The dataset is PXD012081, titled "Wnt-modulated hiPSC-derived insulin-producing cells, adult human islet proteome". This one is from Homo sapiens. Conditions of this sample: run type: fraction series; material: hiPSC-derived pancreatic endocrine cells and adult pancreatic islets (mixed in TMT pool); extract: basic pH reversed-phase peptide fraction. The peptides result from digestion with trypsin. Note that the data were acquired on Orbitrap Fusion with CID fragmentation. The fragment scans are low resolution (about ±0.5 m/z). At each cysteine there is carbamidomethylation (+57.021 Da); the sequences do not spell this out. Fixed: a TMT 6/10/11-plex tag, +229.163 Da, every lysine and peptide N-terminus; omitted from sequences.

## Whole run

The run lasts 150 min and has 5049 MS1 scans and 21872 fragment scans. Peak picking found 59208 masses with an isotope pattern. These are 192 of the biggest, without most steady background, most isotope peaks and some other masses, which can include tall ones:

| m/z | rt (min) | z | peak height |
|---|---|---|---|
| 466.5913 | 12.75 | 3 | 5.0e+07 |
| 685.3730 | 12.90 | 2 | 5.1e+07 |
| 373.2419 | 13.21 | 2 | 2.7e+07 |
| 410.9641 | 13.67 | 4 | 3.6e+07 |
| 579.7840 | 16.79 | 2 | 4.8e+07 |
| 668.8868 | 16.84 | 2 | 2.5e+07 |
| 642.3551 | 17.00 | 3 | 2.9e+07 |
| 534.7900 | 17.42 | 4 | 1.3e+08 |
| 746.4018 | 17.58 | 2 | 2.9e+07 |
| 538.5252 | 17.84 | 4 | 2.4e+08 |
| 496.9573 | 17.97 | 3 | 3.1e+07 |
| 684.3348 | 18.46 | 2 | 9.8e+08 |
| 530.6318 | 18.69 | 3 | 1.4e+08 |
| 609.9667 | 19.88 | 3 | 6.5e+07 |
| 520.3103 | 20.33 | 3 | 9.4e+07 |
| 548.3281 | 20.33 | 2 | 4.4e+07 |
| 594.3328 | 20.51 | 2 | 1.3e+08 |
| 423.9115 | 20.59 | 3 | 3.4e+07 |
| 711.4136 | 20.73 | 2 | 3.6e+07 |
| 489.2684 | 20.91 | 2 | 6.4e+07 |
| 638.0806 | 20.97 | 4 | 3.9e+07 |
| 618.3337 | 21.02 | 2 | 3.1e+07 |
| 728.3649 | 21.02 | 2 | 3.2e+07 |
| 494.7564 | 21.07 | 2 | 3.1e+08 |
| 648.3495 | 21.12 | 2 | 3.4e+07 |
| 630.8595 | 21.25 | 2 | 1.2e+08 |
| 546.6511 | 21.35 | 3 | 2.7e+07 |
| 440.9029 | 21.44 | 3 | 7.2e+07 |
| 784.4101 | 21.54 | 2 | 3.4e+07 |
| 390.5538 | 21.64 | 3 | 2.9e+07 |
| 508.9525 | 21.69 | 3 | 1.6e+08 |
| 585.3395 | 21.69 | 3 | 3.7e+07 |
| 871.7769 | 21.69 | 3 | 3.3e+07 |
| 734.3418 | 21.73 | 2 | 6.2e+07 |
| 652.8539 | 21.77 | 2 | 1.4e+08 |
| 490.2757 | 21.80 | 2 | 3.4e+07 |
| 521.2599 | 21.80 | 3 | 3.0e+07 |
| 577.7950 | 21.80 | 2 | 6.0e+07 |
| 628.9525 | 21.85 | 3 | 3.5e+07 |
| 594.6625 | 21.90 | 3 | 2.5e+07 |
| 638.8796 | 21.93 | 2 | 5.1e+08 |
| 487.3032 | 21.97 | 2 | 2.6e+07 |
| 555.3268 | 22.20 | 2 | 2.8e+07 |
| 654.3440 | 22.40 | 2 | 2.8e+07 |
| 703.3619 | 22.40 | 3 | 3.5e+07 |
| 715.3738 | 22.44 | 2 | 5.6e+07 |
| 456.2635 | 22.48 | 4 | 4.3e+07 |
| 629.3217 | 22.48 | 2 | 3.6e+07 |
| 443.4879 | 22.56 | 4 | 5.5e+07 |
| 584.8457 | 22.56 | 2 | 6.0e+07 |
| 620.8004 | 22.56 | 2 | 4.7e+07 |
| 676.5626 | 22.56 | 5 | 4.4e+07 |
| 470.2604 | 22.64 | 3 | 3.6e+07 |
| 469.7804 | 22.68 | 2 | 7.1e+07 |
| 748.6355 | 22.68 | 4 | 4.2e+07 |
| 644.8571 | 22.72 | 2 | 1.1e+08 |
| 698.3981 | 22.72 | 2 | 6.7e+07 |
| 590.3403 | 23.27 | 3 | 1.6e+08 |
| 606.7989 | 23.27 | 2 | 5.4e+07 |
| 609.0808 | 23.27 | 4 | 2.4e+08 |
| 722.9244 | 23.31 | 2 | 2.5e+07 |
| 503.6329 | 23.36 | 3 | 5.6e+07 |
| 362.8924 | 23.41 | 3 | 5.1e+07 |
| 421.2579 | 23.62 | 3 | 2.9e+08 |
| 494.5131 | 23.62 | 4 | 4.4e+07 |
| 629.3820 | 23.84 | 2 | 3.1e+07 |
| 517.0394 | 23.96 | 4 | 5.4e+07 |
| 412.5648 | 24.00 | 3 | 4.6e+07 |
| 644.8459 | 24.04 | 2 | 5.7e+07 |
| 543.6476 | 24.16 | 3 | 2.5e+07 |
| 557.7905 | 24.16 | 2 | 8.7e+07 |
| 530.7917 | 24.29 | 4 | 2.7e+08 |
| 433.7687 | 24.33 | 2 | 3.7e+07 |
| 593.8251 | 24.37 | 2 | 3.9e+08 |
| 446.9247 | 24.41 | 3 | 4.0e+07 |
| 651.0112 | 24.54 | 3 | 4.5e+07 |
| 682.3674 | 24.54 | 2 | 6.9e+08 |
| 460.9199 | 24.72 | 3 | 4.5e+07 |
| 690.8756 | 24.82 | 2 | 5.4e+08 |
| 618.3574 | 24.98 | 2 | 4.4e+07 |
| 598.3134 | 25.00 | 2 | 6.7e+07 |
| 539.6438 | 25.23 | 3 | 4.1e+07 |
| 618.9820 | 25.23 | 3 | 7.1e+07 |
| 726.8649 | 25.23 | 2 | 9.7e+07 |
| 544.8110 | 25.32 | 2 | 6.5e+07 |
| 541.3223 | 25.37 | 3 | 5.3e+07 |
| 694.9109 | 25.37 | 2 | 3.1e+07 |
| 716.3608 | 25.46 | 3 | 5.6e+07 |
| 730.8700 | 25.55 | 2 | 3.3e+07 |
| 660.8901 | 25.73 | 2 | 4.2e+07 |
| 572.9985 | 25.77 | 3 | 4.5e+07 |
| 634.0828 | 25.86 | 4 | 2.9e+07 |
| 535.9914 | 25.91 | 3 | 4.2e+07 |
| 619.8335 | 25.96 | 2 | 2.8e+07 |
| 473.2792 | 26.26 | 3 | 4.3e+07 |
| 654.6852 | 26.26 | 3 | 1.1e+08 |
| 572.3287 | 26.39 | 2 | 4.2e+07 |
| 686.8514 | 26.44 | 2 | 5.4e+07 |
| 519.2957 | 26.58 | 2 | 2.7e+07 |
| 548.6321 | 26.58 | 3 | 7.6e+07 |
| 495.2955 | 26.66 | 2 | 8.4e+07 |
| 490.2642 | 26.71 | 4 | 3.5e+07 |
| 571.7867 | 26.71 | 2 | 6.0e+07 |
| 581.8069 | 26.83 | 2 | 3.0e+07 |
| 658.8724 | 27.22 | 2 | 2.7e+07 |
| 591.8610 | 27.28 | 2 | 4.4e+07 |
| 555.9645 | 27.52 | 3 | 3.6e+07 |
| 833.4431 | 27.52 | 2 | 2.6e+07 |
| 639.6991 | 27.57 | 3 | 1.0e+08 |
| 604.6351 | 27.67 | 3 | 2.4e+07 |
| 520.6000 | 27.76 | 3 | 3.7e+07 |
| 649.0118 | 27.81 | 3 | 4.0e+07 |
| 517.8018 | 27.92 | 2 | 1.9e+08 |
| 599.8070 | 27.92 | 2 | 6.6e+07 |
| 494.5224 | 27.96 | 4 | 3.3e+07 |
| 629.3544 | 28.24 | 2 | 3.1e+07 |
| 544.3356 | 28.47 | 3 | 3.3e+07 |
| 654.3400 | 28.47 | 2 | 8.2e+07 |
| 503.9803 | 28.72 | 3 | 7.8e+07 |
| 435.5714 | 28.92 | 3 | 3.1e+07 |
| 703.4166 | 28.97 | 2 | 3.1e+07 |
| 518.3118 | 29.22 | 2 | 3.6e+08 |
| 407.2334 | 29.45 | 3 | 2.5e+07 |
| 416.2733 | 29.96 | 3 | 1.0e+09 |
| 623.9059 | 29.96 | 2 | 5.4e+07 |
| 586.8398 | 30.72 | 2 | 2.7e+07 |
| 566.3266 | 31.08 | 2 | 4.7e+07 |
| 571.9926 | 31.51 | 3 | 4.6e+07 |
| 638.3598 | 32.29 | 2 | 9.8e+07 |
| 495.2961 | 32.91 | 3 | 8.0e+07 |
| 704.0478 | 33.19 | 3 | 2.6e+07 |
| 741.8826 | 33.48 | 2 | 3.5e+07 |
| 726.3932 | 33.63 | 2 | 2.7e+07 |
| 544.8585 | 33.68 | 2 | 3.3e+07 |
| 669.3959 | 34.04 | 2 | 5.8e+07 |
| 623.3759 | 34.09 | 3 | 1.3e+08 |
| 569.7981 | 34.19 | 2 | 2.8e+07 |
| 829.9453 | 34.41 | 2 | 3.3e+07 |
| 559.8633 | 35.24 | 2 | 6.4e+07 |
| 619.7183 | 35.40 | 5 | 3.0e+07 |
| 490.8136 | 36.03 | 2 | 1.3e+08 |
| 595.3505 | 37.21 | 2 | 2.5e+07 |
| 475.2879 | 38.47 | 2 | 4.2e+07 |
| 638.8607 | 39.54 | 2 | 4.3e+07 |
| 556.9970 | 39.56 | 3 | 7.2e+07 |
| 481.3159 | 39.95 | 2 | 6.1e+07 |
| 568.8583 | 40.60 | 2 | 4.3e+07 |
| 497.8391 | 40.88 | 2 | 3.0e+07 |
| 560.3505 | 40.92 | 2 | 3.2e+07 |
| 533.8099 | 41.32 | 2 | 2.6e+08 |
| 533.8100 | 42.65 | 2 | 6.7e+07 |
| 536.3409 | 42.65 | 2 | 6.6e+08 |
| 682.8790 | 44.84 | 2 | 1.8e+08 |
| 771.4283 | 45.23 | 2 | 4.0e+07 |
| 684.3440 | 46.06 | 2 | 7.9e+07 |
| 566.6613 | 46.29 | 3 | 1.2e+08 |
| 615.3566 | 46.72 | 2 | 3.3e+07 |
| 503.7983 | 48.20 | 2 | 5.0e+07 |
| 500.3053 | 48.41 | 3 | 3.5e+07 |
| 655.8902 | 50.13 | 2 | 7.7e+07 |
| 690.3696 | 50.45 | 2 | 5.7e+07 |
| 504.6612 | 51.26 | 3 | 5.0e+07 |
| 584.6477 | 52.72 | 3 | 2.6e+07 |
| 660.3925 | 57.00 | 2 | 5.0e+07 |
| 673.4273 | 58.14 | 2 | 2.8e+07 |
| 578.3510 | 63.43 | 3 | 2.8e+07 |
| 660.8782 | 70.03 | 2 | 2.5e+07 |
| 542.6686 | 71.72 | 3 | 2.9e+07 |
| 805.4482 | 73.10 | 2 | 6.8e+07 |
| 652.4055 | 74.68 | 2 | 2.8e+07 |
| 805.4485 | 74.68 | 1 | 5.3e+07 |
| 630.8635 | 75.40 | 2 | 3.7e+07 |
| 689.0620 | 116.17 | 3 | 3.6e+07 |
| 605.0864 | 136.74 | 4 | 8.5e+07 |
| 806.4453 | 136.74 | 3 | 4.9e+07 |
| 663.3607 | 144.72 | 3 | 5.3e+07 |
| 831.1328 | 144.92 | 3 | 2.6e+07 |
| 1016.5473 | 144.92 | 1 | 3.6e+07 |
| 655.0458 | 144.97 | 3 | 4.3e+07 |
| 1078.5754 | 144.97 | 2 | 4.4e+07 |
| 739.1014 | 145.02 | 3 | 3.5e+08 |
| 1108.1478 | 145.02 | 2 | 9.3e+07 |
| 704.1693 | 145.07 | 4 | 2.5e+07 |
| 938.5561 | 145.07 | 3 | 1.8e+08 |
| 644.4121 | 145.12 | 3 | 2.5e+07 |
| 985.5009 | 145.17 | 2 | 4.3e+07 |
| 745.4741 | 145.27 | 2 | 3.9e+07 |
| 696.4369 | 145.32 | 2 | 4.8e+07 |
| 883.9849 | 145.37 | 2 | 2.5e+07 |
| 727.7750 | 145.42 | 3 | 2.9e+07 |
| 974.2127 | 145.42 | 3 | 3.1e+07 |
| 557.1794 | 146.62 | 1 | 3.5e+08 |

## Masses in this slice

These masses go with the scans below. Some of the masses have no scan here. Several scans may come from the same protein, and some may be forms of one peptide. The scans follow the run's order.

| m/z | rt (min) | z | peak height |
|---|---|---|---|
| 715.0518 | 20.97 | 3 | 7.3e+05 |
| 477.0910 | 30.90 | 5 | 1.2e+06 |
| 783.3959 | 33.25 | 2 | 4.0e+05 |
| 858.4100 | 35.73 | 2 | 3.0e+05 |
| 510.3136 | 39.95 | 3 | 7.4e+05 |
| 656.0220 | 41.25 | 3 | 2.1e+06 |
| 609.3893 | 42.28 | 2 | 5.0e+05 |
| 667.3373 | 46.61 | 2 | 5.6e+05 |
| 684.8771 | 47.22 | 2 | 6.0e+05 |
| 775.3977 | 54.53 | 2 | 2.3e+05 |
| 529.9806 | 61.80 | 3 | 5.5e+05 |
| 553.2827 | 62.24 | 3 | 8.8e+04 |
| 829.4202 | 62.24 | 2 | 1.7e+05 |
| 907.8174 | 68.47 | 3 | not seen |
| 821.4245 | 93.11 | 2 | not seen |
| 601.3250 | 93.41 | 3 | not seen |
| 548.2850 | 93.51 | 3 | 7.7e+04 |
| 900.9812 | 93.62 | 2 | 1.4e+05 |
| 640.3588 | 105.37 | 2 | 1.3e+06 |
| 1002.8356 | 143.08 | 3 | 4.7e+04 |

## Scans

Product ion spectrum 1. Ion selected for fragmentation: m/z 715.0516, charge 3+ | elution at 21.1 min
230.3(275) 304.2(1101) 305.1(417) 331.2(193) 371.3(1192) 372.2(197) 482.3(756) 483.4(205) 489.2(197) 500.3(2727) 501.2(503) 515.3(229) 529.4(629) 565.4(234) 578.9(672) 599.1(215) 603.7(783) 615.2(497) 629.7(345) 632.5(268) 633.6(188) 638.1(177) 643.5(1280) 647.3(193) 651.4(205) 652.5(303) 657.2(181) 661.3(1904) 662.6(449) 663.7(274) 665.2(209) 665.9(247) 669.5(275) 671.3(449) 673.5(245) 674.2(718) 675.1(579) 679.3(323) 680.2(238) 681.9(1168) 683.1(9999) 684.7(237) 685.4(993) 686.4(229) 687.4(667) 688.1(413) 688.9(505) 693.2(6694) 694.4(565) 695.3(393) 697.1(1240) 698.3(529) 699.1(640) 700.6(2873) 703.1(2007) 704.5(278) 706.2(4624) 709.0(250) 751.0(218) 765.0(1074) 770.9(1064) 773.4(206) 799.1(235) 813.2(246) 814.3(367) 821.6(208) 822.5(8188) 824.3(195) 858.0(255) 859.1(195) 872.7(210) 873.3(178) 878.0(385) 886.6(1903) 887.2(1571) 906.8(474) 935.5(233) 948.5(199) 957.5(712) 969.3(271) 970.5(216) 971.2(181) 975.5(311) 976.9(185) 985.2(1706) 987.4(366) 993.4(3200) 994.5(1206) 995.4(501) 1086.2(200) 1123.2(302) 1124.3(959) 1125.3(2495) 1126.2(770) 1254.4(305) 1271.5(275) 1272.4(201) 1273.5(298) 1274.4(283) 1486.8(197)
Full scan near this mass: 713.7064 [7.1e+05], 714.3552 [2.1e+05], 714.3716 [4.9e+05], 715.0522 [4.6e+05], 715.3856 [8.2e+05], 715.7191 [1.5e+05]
Explained peaks: y(3) +PVR = 371.3, y(4) +E = 500.3, y(8) = 987.4, y(11)++ +PKV = 770.9, b(7)++ = 578.9, b(8)++ +E = 643.5, b(10)++ +NE = 765.0, b(11)++ +D = 822.5, b(12)++ +E = 887.2, b(14)++ +PV = 985.2, b(5) or b(9)++ = 700.6, y(3) M+1 = 372.2, y(4) M+1 = 501.2
Top hit: TASNPKVENEDEPVR
How sure: 99%
Next best: none close
From: Isoform 2 of Phosphatidylinositol 4-kinase beta (PI4KB, Q9UBF8-2)

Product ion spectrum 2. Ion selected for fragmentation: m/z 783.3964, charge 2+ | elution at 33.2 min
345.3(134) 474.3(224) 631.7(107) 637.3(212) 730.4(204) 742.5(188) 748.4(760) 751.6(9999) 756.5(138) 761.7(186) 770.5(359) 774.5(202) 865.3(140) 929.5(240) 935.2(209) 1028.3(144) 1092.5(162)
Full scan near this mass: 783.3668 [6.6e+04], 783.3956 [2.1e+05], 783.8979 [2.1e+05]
Explained peaks: y(8) = 929.5, b(2) +DE = 474.3, b(3) +Y = 637.3, b(6) +PSN = 935.2, parent-H2O++ = 774.5
Top hit: DEYPSNPM[Oxidation]VLR
How sure: 90%
Next best: none close
From: Cell surface hyaluronidase CEMIP2 (CEMIP2, Q9UHN6)

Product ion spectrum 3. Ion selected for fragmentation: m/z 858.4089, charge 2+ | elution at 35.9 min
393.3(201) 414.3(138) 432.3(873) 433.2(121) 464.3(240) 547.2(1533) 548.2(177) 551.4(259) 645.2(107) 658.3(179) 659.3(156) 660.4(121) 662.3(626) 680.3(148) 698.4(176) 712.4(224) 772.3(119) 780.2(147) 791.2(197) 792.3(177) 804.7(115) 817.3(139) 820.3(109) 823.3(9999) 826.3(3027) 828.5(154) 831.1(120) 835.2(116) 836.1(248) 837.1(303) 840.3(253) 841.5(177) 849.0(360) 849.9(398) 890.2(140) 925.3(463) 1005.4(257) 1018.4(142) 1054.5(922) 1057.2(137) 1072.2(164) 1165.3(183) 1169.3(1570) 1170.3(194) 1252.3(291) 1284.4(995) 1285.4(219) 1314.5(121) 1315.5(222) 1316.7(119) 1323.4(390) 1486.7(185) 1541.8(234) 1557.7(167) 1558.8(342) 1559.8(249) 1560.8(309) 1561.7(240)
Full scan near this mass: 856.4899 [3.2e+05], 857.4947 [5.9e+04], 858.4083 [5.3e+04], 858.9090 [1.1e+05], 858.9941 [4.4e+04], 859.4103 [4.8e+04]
Explained peaks: y(3) +QER = 432.3, y(4) +D = 547.2, y(5) +N[Deamidated] = 662.3, y(11) = 1323.4, b(1) +Y = 393.3, b(2) +A = 464.3, b(3) +S = 551.4, b(5) +FQ = 826.3, b(6) +V = 925.3, b(7) +E = 1054.5, b(8) +N[Deamidated] = 1169.3, b(9) +D = 1284.4, b(11) +QE = 1541.8, y(3) M+1 = 433.2, y(4) M+1 = 548.2, b(8) M+1 = 1170.3, b(9) M+1 = 1285.4
Top hit: YASFQVEN[Deamidated]DQER
How sure: 99%
Next best: none close
From: Protein transport protein Sec24C (SEC24C, P53992)

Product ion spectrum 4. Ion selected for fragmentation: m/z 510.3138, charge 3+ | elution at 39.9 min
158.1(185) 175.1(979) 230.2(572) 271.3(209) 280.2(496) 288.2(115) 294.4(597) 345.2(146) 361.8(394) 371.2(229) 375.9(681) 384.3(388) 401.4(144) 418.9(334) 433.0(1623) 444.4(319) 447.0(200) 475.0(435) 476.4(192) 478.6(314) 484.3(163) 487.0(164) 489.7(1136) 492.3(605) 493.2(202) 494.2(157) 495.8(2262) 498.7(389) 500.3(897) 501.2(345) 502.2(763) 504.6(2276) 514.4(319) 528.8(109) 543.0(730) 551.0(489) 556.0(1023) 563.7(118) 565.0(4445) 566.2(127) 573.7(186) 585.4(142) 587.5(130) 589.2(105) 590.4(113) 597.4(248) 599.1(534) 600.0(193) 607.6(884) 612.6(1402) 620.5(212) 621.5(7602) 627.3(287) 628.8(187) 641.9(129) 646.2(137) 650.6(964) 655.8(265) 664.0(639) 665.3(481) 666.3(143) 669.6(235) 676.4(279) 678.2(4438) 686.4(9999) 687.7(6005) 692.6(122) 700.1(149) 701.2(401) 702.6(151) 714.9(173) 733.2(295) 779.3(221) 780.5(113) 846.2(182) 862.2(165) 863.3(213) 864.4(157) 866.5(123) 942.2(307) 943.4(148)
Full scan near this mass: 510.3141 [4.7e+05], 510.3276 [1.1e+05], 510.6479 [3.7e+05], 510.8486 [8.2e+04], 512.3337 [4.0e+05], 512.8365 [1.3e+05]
Explained peaks: y(1) +R = 175.1, y(4) +TLL = 502.2, y(5) +Y = 665.3, b(1)++ +K = 294.4, b(3)++ +YN = 433.0, b(4)++ +Y = 514.4, b(5)++ +T = 565.0, b(6)++ +L = 621.5, b(7)++ +L = 678.2, y(2)-NH3 = 271.3, y(3)-NH3 = 384.3, b(5)-H2O++ = 556.0, b(6)-H2O++ = 612.6, parent-H2O+++ = 504.6, y(5) M+1 = 666.3
Top hit: KYNYTLLR
How sure: 99%
Next best: none close
From: UBX domain-containing protein 6 (UBXN6, Q9BZV1)

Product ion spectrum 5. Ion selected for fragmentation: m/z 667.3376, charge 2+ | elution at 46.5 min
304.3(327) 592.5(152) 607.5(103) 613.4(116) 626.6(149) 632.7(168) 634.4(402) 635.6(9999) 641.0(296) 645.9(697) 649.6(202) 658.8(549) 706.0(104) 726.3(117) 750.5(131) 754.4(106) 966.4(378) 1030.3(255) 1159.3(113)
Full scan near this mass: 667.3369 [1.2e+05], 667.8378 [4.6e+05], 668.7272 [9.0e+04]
Explained peaks: y(2) +ER = 304.3, b(4) = 754.4, b(6) +M[Oxidation]E = 1030.3
Top hit: YLTFM[Oxidation]EER
How sure: 90%
Next best: none close
From: AT-rich interactive domain-containing protein 1B (ARID1B, Q8NFD5)

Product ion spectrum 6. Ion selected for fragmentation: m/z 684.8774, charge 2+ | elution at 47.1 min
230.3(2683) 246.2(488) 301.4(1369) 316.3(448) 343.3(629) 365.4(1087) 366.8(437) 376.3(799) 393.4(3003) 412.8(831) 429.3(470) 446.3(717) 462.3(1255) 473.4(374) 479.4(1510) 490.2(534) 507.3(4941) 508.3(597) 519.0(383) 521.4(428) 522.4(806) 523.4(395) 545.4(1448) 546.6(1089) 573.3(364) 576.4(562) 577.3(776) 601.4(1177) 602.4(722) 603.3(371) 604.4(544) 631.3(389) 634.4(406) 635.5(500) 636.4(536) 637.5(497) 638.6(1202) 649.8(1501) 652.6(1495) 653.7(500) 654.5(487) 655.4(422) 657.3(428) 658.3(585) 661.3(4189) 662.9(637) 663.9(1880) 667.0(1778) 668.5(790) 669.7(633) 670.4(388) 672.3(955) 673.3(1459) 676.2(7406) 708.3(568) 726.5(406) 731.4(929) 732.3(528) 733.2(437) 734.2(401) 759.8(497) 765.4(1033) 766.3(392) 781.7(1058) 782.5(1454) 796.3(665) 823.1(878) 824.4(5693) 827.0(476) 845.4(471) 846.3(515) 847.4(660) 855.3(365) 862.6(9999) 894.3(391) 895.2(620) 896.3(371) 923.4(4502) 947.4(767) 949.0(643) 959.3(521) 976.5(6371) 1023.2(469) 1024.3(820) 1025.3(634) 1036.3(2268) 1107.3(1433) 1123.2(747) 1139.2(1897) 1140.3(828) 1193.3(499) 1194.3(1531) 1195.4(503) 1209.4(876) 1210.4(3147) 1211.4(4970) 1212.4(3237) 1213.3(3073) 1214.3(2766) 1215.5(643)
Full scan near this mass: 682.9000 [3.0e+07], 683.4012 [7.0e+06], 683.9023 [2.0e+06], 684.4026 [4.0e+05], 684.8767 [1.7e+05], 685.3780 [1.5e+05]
Explained peaks: y(4) = 446.3, y(5) +V = 545.4, y(6) +Y = 708.3, y(7) +G = 765.4, y(8) +P = 862.6, y(9) +N = 976.5, b(1) +Y = 393.4, b(2) +N = 507.3, b(3) +P = 604.4, b(4) +G = 661.3, b(5) +Y = 824.4, b(6) +V = 923.4, y(4)-NH3 = 429.3, b(2)-NH3 = 490.2, a(1) = 365.4, a(2) = 479.4, a(3) = 576.4, parent-H2O++ = 676.2, b(2) M+1 = 508.3, y(7) M+1 = 766.3
Top hit: YNPGYVLASR
How sure: 99%
Next best: none close
From: 5'-3' exoribonuclease 1 (XRN1, Q8IZH2)

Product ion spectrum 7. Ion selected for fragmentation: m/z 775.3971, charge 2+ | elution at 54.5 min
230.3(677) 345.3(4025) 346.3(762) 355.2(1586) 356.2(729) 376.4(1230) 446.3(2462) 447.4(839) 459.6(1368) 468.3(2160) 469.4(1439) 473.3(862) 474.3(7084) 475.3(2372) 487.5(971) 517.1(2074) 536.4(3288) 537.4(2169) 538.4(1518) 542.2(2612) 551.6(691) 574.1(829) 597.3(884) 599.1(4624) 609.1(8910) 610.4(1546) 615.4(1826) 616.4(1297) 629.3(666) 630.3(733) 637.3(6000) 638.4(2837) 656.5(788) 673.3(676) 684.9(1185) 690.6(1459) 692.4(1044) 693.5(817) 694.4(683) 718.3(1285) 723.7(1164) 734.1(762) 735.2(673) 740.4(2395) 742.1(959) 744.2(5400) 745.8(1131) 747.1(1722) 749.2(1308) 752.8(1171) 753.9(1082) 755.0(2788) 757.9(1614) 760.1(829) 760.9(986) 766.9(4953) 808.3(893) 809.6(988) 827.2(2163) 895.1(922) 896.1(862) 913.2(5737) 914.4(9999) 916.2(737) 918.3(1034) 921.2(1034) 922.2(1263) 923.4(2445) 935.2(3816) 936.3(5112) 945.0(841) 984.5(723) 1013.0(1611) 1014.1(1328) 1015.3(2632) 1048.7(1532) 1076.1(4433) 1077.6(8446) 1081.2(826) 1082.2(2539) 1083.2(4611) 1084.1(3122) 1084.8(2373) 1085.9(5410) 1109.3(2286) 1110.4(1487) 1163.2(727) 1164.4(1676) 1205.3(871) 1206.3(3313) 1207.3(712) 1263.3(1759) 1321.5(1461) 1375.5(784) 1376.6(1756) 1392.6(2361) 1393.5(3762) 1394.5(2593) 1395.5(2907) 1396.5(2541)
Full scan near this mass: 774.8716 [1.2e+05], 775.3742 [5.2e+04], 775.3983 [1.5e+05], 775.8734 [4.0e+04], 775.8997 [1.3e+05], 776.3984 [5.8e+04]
Relative to scan 2, this peptide measures about 16.00 Da lighter. Shared peaks include that scan's b(2), b(3) and b(6). Shifted by that mass: scan 2's y(8) to 913.2.
Explained peaks: y(5) = 615.4, y(8) +PSN = 913.2, y(9) +Y = 1076.1, y(10) +E = 1205.3, b(1) +D = 345.3, b(2) +E = 474.3, b(3) +Y = 637.3, b(4) +P = 734.1, b(6) +SN = 935.2, b(8) +PM = 1163.2, b(10) +VL = 1375.5, b(6)-NH3 = 918.3, b(7)-NH3 = 1015.3, a(3) = 609.1, b(2) M+1 = 475.3, b(3) M+1 = 638.4
Top hit: DEYPSNPMVLR
How sure: 99%
Next best: none close
From: Cell surface hyaluronidase CEMIP2 (CEMIP2, Q9UHN6)

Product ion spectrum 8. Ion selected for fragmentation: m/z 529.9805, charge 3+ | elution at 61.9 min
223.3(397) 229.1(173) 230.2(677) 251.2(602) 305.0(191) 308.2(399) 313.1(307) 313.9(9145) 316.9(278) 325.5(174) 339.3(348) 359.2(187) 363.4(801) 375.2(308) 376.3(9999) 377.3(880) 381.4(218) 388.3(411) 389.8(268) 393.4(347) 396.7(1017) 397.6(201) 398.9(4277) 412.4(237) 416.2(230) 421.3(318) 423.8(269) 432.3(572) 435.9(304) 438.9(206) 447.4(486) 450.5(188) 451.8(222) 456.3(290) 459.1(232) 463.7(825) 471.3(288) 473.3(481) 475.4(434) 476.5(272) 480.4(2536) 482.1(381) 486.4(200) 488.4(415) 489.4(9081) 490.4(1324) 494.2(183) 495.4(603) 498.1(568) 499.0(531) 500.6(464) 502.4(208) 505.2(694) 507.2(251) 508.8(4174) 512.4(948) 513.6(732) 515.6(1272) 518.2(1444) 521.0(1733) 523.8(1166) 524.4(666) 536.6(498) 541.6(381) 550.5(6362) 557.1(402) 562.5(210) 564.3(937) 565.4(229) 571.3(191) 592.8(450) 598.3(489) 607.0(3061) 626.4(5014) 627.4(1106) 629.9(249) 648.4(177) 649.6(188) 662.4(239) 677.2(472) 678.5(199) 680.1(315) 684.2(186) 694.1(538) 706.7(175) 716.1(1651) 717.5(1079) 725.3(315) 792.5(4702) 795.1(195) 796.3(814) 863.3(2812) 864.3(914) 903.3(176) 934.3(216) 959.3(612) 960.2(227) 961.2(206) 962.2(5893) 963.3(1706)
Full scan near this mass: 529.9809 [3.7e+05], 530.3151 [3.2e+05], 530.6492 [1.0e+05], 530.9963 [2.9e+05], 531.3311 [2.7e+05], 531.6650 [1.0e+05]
Explained peaks: y(1) +K = 376.3, y(2) +L = 489.4, y(3) +H = 626.4, y(3)++ = 313.9, y(4)++ +V = 363.4, y(5)++ +A = 398.9, b(3) +YGN = 564.3, b(5) +ID = 792.5, b(5)++ = 396.7, b(6) +A = 863.3, b(8)++ +VH = 550.5, b(9)++ +L = 607.0, y(1) M+1 = 377.3, y(2) M+1 = 490.4, b(3) M+1 = 565.4, y(3) M+1 = 627.4, b(6) M+1 = 864.3
Top hit: YGNIDAVHLK
How sure: 99%
Next best: none close
From: Glycine dehydrogenase (decarboxylating), mitochondrial (GLDC, P23378)

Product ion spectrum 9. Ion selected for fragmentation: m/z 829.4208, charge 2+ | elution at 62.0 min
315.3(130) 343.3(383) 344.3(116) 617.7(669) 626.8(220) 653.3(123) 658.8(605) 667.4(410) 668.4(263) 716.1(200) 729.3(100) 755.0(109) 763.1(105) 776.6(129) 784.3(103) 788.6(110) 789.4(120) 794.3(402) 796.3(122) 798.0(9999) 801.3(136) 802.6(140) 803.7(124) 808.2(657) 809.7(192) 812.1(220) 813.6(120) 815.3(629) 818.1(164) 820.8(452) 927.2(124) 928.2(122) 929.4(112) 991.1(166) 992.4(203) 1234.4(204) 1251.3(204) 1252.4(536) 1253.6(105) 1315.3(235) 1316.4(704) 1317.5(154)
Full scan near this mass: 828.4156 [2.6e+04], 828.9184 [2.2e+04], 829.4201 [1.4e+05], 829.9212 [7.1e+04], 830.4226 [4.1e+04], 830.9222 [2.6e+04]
Explained peaks: y(4) = 667.4, y(9) = 1315.3, b(1) +L = 343.3
Top hit: LPCEM[Oxidation]DFSGK
How sure: 90%
Next best: none close
From: Glycine dehydrogenase (decarboxylating), mitochondrial (GLDC, P23378)

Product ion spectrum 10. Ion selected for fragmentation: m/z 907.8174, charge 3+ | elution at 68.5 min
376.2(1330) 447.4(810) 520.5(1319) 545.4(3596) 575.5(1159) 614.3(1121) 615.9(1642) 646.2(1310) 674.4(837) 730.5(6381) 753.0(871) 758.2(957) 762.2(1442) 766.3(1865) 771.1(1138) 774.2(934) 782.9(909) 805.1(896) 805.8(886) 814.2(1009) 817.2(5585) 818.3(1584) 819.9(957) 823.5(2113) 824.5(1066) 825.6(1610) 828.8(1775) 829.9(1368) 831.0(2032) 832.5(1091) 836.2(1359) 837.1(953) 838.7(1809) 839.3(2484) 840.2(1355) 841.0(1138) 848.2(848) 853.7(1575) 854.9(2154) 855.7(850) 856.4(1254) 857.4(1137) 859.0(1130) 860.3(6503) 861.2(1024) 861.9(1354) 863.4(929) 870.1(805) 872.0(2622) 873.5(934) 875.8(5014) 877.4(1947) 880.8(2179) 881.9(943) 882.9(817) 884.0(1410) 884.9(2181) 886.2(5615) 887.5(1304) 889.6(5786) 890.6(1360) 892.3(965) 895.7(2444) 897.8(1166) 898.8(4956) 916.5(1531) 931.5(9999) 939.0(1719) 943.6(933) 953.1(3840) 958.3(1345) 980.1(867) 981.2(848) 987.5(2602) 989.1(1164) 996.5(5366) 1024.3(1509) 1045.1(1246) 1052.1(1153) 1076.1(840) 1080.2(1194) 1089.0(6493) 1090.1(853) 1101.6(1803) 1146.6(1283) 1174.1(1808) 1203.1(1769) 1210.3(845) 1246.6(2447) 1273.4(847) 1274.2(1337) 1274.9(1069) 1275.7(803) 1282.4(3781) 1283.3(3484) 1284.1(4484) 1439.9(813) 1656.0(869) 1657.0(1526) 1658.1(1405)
Explained peaks: y(1) +K = 376.2, y(3) +GS = 520.5, y(5) +PL = 730.5, y(6) +S = 817.2, y(7) +V = 916.5, y(11)++ = 823.5, y(13)++ +SE = 931.5, y(14)++ +D = 989.1, y(16)++ +EA = 1089.0, y(17)++ +D = 1146.6, y(18)++ +L = 1203.1, b(3) +SLD = 545.4, b(4) +E = 674.4, b(6) +AD = 860.3, b(13)++ = 953.1, b(14)++ +S = 996.5, b(15)++ +P = 1045.1, b(16)++ +L = 1101.6, y(6) M+1 = 818.3, b(6) M+1 = 861.2
Top hit: SLDEADSENKEEVSPLGSK
How sure: 99%
Next best: none close
From: FYVE, RhoGEF and PH domain-containing protein 6 (FGD6, Q6ZV73)

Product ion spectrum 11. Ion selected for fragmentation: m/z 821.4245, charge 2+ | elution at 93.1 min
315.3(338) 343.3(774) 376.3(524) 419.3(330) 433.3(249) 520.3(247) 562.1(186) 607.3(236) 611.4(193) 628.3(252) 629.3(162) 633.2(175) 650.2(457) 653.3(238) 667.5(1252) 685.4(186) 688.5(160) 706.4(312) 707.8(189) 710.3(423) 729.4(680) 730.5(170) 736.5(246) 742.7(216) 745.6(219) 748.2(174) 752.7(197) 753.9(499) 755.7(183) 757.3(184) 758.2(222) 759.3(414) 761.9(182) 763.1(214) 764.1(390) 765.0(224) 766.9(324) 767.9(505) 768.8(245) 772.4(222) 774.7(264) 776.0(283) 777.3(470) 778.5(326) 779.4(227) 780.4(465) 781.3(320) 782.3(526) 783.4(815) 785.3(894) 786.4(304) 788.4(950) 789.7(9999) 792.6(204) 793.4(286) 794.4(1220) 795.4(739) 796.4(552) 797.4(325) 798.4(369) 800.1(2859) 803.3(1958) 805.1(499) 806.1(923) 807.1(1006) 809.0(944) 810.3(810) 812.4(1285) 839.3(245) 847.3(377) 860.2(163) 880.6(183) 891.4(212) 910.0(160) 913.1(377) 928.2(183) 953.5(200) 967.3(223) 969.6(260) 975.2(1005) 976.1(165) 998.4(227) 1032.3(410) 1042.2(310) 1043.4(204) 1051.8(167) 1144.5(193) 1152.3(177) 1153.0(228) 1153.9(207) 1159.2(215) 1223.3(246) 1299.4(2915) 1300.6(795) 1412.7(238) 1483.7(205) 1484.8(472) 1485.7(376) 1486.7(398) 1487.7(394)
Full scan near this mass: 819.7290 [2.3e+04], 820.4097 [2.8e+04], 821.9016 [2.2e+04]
Compared with scan 9, the neutral mass is about 15.99 Da lighter. Recurring here: scan 9's b(1) and y(4). Shifted by that mass: that scan's y(9) to 1299.4.
Explained peaks: y(1) +K = 376.3, y(2) +G = 433.3, y(3) +S = 520.3, y(4) +F = 667.5, y(5) +D = 782.3, y(9) = 1299.4, b(1) +L = 343.3, b(4) +PCE = 729.4, b(6) +MD = 975.2, a(1) = 315.3, parent-H2O++ = 812.4, b(4) M+1 = 730.5, b(6) M+1 = 976.1, y(9) M+1 = 1300.6
Top hit: LPCEMDFSGK
How sure: 99%
Next best: none close
From: Glycine dehydrogenase (decarboxylating), mitochondrial (GLDC, P23378)

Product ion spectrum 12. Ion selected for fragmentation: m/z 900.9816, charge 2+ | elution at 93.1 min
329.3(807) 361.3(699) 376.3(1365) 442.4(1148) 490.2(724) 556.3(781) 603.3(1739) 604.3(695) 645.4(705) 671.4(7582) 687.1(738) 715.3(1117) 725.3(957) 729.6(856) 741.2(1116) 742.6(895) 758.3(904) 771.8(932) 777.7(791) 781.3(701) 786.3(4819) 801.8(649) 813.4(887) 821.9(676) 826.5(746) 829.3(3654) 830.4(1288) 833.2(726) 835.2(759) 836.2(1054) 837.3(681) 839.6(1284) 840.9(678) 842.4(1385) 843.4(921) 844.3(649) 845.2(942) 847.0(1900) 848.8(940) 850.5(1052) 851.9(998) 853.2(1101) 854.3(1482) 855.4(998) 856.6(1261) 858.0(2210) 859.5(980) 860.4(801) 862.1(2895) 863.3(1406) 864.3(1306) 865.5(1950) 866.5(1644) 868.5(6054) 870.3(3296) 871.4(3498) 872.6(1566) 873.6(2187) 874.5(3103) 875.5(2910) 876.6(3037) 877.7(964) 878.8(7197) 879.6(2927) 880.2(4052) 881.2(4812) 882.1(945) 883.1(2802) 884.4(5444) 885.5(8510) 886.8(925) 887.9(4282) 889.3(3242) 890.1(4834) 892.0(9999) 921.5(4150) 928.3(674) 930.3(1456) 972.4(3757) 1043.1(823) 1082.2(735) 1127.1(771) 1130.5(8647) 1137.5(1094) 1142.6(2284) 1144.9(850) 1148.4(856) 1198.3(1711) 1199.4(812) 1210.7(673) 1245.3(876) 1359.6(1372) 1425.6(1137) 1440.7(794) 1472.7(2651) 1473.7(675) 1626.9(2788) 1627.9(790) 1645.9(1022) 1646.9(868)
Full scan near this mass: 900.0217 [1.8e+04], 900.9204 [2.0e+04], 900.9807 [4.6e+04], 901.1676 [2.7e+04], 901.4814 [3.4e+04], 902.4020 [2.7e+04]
Explained peaks: y(3) +ADR = 361.3, y(4) +E = 490.2, y(5) +I = 603.3, y(7) +PE = 829.3, y(8) +T = 930.3, y(10) +SL = 1130.5, y(11) +D = 1245.3, y(12) +N = 1359.6, y(13) +L = 1472.7, b(1) +V = 329.3, b(2) +L = 442.4, b(3) +N = 556.3, b(4) +D = 671.4, b(5) +S = 758.3, b(6) +L = 871.4, b(7) +T = 972.4, b(11) = 1440.7, b(13) +AD = 1626.9, y(6)-NH3 = 715.3, b(5)-NH3 = 741.2, b(6)-NH3 = 854.3, parent-H2O++ = 892.0, y(5) M+1 = 604.3, y(7) M+1 = 830.4, b(6)-NH3 M+1 = 855.4, b(6) M+1 = 872.6, y(13) M+1 = 1473.7, b(13) M+1 = 1627.9
Top hit: VLNDSLTPEIEADR
How sure: 99%
Next best: none close
From: Dachshund homolog 1 (DACH1, Q9UI36)

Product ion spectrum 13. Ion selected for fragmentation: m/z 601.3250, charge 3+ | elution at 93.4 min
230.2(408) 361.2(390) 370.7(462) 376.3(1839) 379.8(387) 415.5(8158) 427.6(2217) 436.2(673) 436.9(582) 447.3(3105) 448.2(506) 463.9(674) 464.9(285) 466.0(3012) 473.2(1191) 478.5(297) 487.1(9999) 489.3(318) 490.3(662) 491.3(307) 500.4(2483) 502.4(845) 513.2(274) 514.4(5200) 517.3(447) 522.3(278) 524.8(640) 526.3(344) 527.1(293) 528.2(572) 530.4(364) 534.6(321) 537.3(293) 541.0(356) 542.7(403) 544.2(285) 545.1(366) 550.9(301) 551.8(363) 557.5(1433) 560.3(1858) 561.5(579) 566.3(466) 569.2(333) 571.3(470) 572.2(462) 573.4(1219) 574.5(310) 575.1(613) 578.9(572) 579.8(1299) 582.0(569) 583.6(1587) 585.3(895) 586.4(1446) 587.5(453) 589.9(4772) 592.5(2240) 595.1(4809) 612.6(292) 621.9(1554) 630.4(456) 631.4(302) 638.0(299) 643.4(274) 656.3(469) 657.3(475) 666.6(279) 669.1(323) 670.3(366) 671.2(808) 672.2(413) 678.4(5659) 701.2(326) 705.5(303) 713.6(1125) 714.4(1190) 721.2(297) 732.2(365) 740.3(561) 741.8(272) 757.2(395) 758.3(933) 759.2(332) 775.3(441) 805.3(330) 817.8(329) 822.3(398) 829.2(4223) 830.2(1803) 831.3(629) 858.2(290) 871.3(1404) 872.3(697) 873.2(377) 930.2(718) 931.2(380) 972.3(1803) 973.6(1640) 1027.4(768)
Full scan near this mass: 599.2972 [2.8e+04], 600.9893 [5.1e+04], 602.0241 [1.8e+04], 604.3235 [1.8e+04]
Explained peaks: y(6) = 732.2, y(7) +P = 829.2, y(7)++ = 415.5, y(8) +T = 930.2, y(8)++ = 466.0, b(4) = 671.2, b(5) +S = 758.3, b(6) +L = 871.3, b(7) +T = 972.3, b(7)++ = 487.1, y(4)-NH3 = 473.2, a(3) = 528.2, parent-H2O+++ = 595.1, b(4) M+1 = 672.2, b(5) M+1 = 759.2, y(7) M+1 = 830.2, b(6) M+1 = 872.3, y(8) M+1 = 931.2
Top hit: VLNDSLTPEIEADR selected as M+1
How sure: 99%
Next best: none close
From: Dachshund homolog 1 (DACH1, Q9UI36)

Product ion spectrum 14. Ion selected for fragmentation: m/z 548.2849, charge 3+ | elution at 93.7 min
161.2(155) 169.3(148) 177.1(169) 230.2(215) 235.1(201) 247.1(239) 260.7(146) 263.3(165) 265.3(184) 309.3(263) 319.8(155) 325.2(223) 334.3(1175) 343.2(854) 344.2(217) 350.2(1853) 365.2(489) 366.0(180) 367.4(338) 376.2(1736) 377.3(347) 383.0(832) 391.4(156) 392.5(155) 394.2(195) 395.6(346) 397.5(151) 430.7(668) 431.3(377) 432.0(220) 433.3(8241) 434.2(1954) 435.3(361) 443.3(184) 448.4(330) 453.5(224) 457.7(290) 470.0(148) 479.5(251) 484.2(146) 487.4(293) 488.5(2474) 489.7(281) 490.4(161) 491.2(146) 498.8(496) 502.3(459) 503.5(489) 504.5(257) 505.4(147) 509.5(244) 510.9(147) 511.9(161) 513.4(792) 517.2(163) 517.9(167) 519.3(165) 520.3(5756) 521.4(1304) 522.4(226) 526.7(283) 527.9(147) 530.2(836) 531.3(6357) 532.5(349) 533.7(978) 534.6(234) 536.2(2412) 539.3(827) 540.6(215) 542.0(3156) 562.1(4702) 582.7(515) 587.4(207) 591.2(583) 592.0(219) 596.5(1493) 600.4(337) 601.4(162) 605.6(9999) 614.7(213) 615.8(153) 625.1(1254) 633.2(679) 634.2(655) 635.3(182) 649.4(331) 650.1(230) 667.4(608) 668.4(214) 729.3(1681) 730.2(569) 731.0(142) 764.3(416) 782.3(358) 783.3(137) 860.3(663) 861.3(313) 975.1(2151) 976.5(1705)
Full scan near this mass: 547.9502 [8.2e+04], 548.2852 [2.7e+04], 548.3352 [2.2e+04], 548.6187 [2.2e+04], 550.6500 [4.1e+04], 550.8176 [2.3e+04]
Explained peaks: y(1) +K = 376.2, y(2) +G = 433.3, y(3) +S = 520.3, y(4) +F = 667.4, y(4)++ = 334.3, y(5) +D = 782.3, b(1) +L = 343.2, b(3) +PC = 600.4, b(4) +E = 729.3, b(5)++ +M = 430.7, b(6)++ +D = 488.5, b(7)++ +F = 562.1, b(8)++ +S = 605.6, y(3)-H2O = 502.3, y(4)-H2O = 649.4, b(8)-H2O++ = 596.5, parent-H2O+++ = 542.0, y(1) M+1 = 377.3, y(2) M+1 = 434.2, y(3) M+1 = 521.4, b(3) M+1 = 601.4, y(4) M+1 = 668.4, b(4) M+1 = 730.2, y(5) M+1 = 783.3
Top hit: LPCEMDFSGK selected as M+1
How sure: 99%
Next best: none close
From: Glycine dehydrogenase (decarboxylating), mitochondrial (GLDC, P23378)

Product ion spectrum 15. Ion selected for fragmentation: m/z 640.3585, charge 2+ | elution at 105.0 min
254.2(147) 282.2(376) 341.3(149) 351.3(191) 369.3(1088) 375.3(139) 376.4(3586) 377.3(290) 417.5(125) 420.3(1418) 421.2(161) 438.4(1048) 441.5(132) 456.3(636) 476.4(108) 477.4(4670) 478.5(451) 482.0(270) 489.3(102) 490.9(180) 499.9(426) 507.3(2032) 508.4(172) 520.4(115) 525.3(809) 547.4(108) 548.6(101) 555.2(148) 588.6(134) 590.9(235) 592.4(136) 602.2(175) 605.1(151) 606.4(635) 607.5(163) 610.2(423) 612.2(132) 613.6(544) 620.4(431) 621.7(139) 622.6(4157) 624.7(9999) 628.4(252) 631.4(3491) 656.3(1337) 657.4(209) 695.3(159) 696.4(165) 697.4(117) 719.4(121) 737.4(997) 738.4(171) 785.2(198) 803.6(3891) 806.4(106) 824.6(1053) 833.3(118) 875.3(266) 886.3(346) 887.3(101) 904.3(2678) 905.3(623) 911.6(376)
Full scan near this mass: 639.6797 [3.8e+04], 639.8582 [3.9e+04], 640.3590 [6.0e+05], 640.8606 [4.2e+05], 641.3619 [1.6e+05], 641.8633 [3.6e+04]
Explained peaks: y(1) +K = 376.4, y(2) +T = 477.4, b(5) = 803.6, b(6) +T = 904.3, parent-H2O++ = 631.4, b(6) M+1 = 905.3
Top hit: M[Oxidation]TSHTTK
How sure: 55%
Next best: another sequence or form 45%
From: MAP7 domain-containing protein 3 (MAP7D3, Q8IWC1), if the peptide is right

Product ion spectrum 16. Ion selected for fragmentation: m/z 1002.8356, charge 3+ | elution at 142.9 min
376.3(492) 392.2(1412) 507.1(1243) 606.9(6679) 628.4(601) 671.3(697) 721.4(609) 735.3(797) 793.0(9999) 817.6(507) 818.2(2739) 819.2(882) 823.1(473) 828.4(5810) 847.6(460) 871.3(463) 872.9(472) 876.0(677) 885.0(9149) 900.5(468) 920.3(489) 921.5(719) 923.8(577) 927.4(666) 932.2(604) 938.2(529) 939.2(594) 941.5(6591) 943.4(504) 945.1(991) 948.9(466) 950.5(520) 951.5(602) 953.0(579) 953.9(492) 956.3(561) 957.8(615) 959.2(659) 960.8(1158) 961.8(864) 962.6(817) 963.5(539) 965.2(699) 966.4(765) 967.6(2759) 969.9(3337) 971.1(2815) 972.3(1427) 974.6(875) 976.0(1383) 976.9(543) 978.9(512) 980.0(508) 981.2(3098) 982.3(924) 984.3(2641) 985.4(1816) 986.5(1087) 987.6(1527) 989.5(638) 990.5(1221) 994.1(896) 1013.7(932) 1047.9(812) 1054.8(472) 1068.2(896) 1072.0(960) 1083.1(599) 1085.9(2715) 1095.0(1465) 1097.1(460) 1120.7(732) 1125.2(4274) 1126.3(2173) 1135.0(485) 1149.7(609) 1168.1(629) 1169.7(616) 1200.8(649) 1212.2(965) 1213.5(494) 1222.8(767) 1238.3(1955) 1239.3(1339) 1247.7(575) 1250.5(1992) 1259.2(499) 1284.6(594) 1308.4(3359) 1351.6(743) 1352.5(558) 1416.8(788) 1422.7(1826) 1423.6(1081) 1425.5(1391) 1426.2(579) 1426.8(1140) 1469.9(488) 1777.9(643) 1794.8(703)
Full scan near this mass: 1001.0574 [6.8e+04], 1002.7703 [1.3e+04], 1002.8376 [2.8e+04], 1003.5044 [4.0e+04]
Explained peaks: y(4) = 507.1, y(7) +PVD = 818.2, y(8) +Y = 981.2, y(9) +S = 1068.2, y(10) +G = 1125.2, y(11) +L = 1238.3, y(12) +L = 1351.6, y(13) +A = 1422.7, y(16) +QED = 1794.8, b(4) = 984.3, b(6)++ +LD = 606.9, b(8)++ +QE = 735.3, b(9)++ +D = 793.0, b(10)++ +A = 828.4, b(11)++ +L = 885.0, b(12)++ +L = 941.5, b(13)++ +G = 969.9, b(14)++ +S = 1013.7, b(15)++ +Y = 1095.0, b(18)++ +PVD = 1250.5, b(19)++ +D = 1308.4, b(4)-H2O = 966.4, b(13)-H2O++ = 960.8, b(15)-H2O++ = 1085.9, y(7) M+1 = 819.2, y(8) M+1 = 982.3, b(4) M+1 = 985.4, y(10) M+1 = 1126.3, y(11) M+1 = 1239.3, y(12) M+1 = 1352.5, y(13) M+1 = 1423.6
Top hit: FYSKLDQEDALLGSYPVDDGCR
How sure: 99%
Next best: none close
From: Tubulin-folding cofactor B (TBCB, Q99426)

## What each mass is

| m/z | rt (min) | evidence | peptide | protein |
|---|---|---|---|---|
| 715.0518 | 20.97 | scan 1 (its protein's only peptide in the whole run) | TASNPKVENEDEPVR | PI4KB (rests on one peptide) |
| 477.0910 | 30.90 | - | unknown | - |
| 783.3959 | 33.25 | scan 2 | DEYPSNPM[Oxidation]VLR | CEMIP2 |
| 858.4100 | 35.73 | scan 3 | YASFQVEN[Deamidated]DQER | SEC24C |
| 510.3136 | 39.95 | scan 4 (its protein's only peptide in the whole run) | KYNYTLLR | UBXN6 (rests on one peptide) |
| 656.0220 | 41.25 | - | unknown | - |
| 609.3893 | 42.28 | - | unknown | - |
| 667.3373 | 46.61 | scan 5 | YLTFM[Oxidation]EER | ARID1B |
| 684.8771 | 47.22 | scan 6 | YNPGYVLASR | XRN1 |
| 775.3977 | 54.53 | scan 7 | DEYPSNPMVLR | CEMIP2 |
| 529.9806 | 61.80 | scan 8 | YGNIDAVHLK | GLDC |
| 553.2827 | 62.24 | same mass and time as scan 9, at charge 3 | LPCEM[Oxidation]DFSGK | GLDC |
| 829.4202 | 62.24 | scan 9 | LPCEM[Oxidation]DFSGK | GLDC |
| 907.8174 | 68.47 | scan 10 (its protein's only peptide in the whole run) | SLDEADSENKEEVSPLGSK | FGD6 (rests on one peptide) |
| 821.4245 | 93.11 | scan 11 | LPCEMDFSGK | GLDC |
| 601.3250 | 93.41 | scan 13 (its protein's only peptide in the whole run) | VLNDSLTPEIEADR selected as M+1 | DACH1 (rests on one peptide) |
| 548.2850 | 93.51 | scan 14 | LPCEMDFSGK selected as M+1 | GLDC |
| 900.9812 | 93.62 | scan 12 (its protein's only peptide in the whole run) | VLNDSLTPEIEADR | DACH1 (rests on one peptide) |
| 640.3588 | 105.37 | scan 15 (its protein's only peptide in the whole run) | M[Oxidation]TSHTTK (uncertain) | MAP7D3, if the peptide is right (rests on one peptide) |
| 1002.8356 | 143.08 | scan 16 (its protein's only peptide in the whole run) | FYSKLDQEDALLGSYPVDDGCR | TBCB (rests on one peptide) |

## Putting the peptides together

- Scans 8, 9, 11 and 14: 2 peptides of Glycine dehydrogenase (decarboxylating), mitochondrial (GLDC, P23378). These scans cover residues 248-257 and 673-682 of its 1020 residues.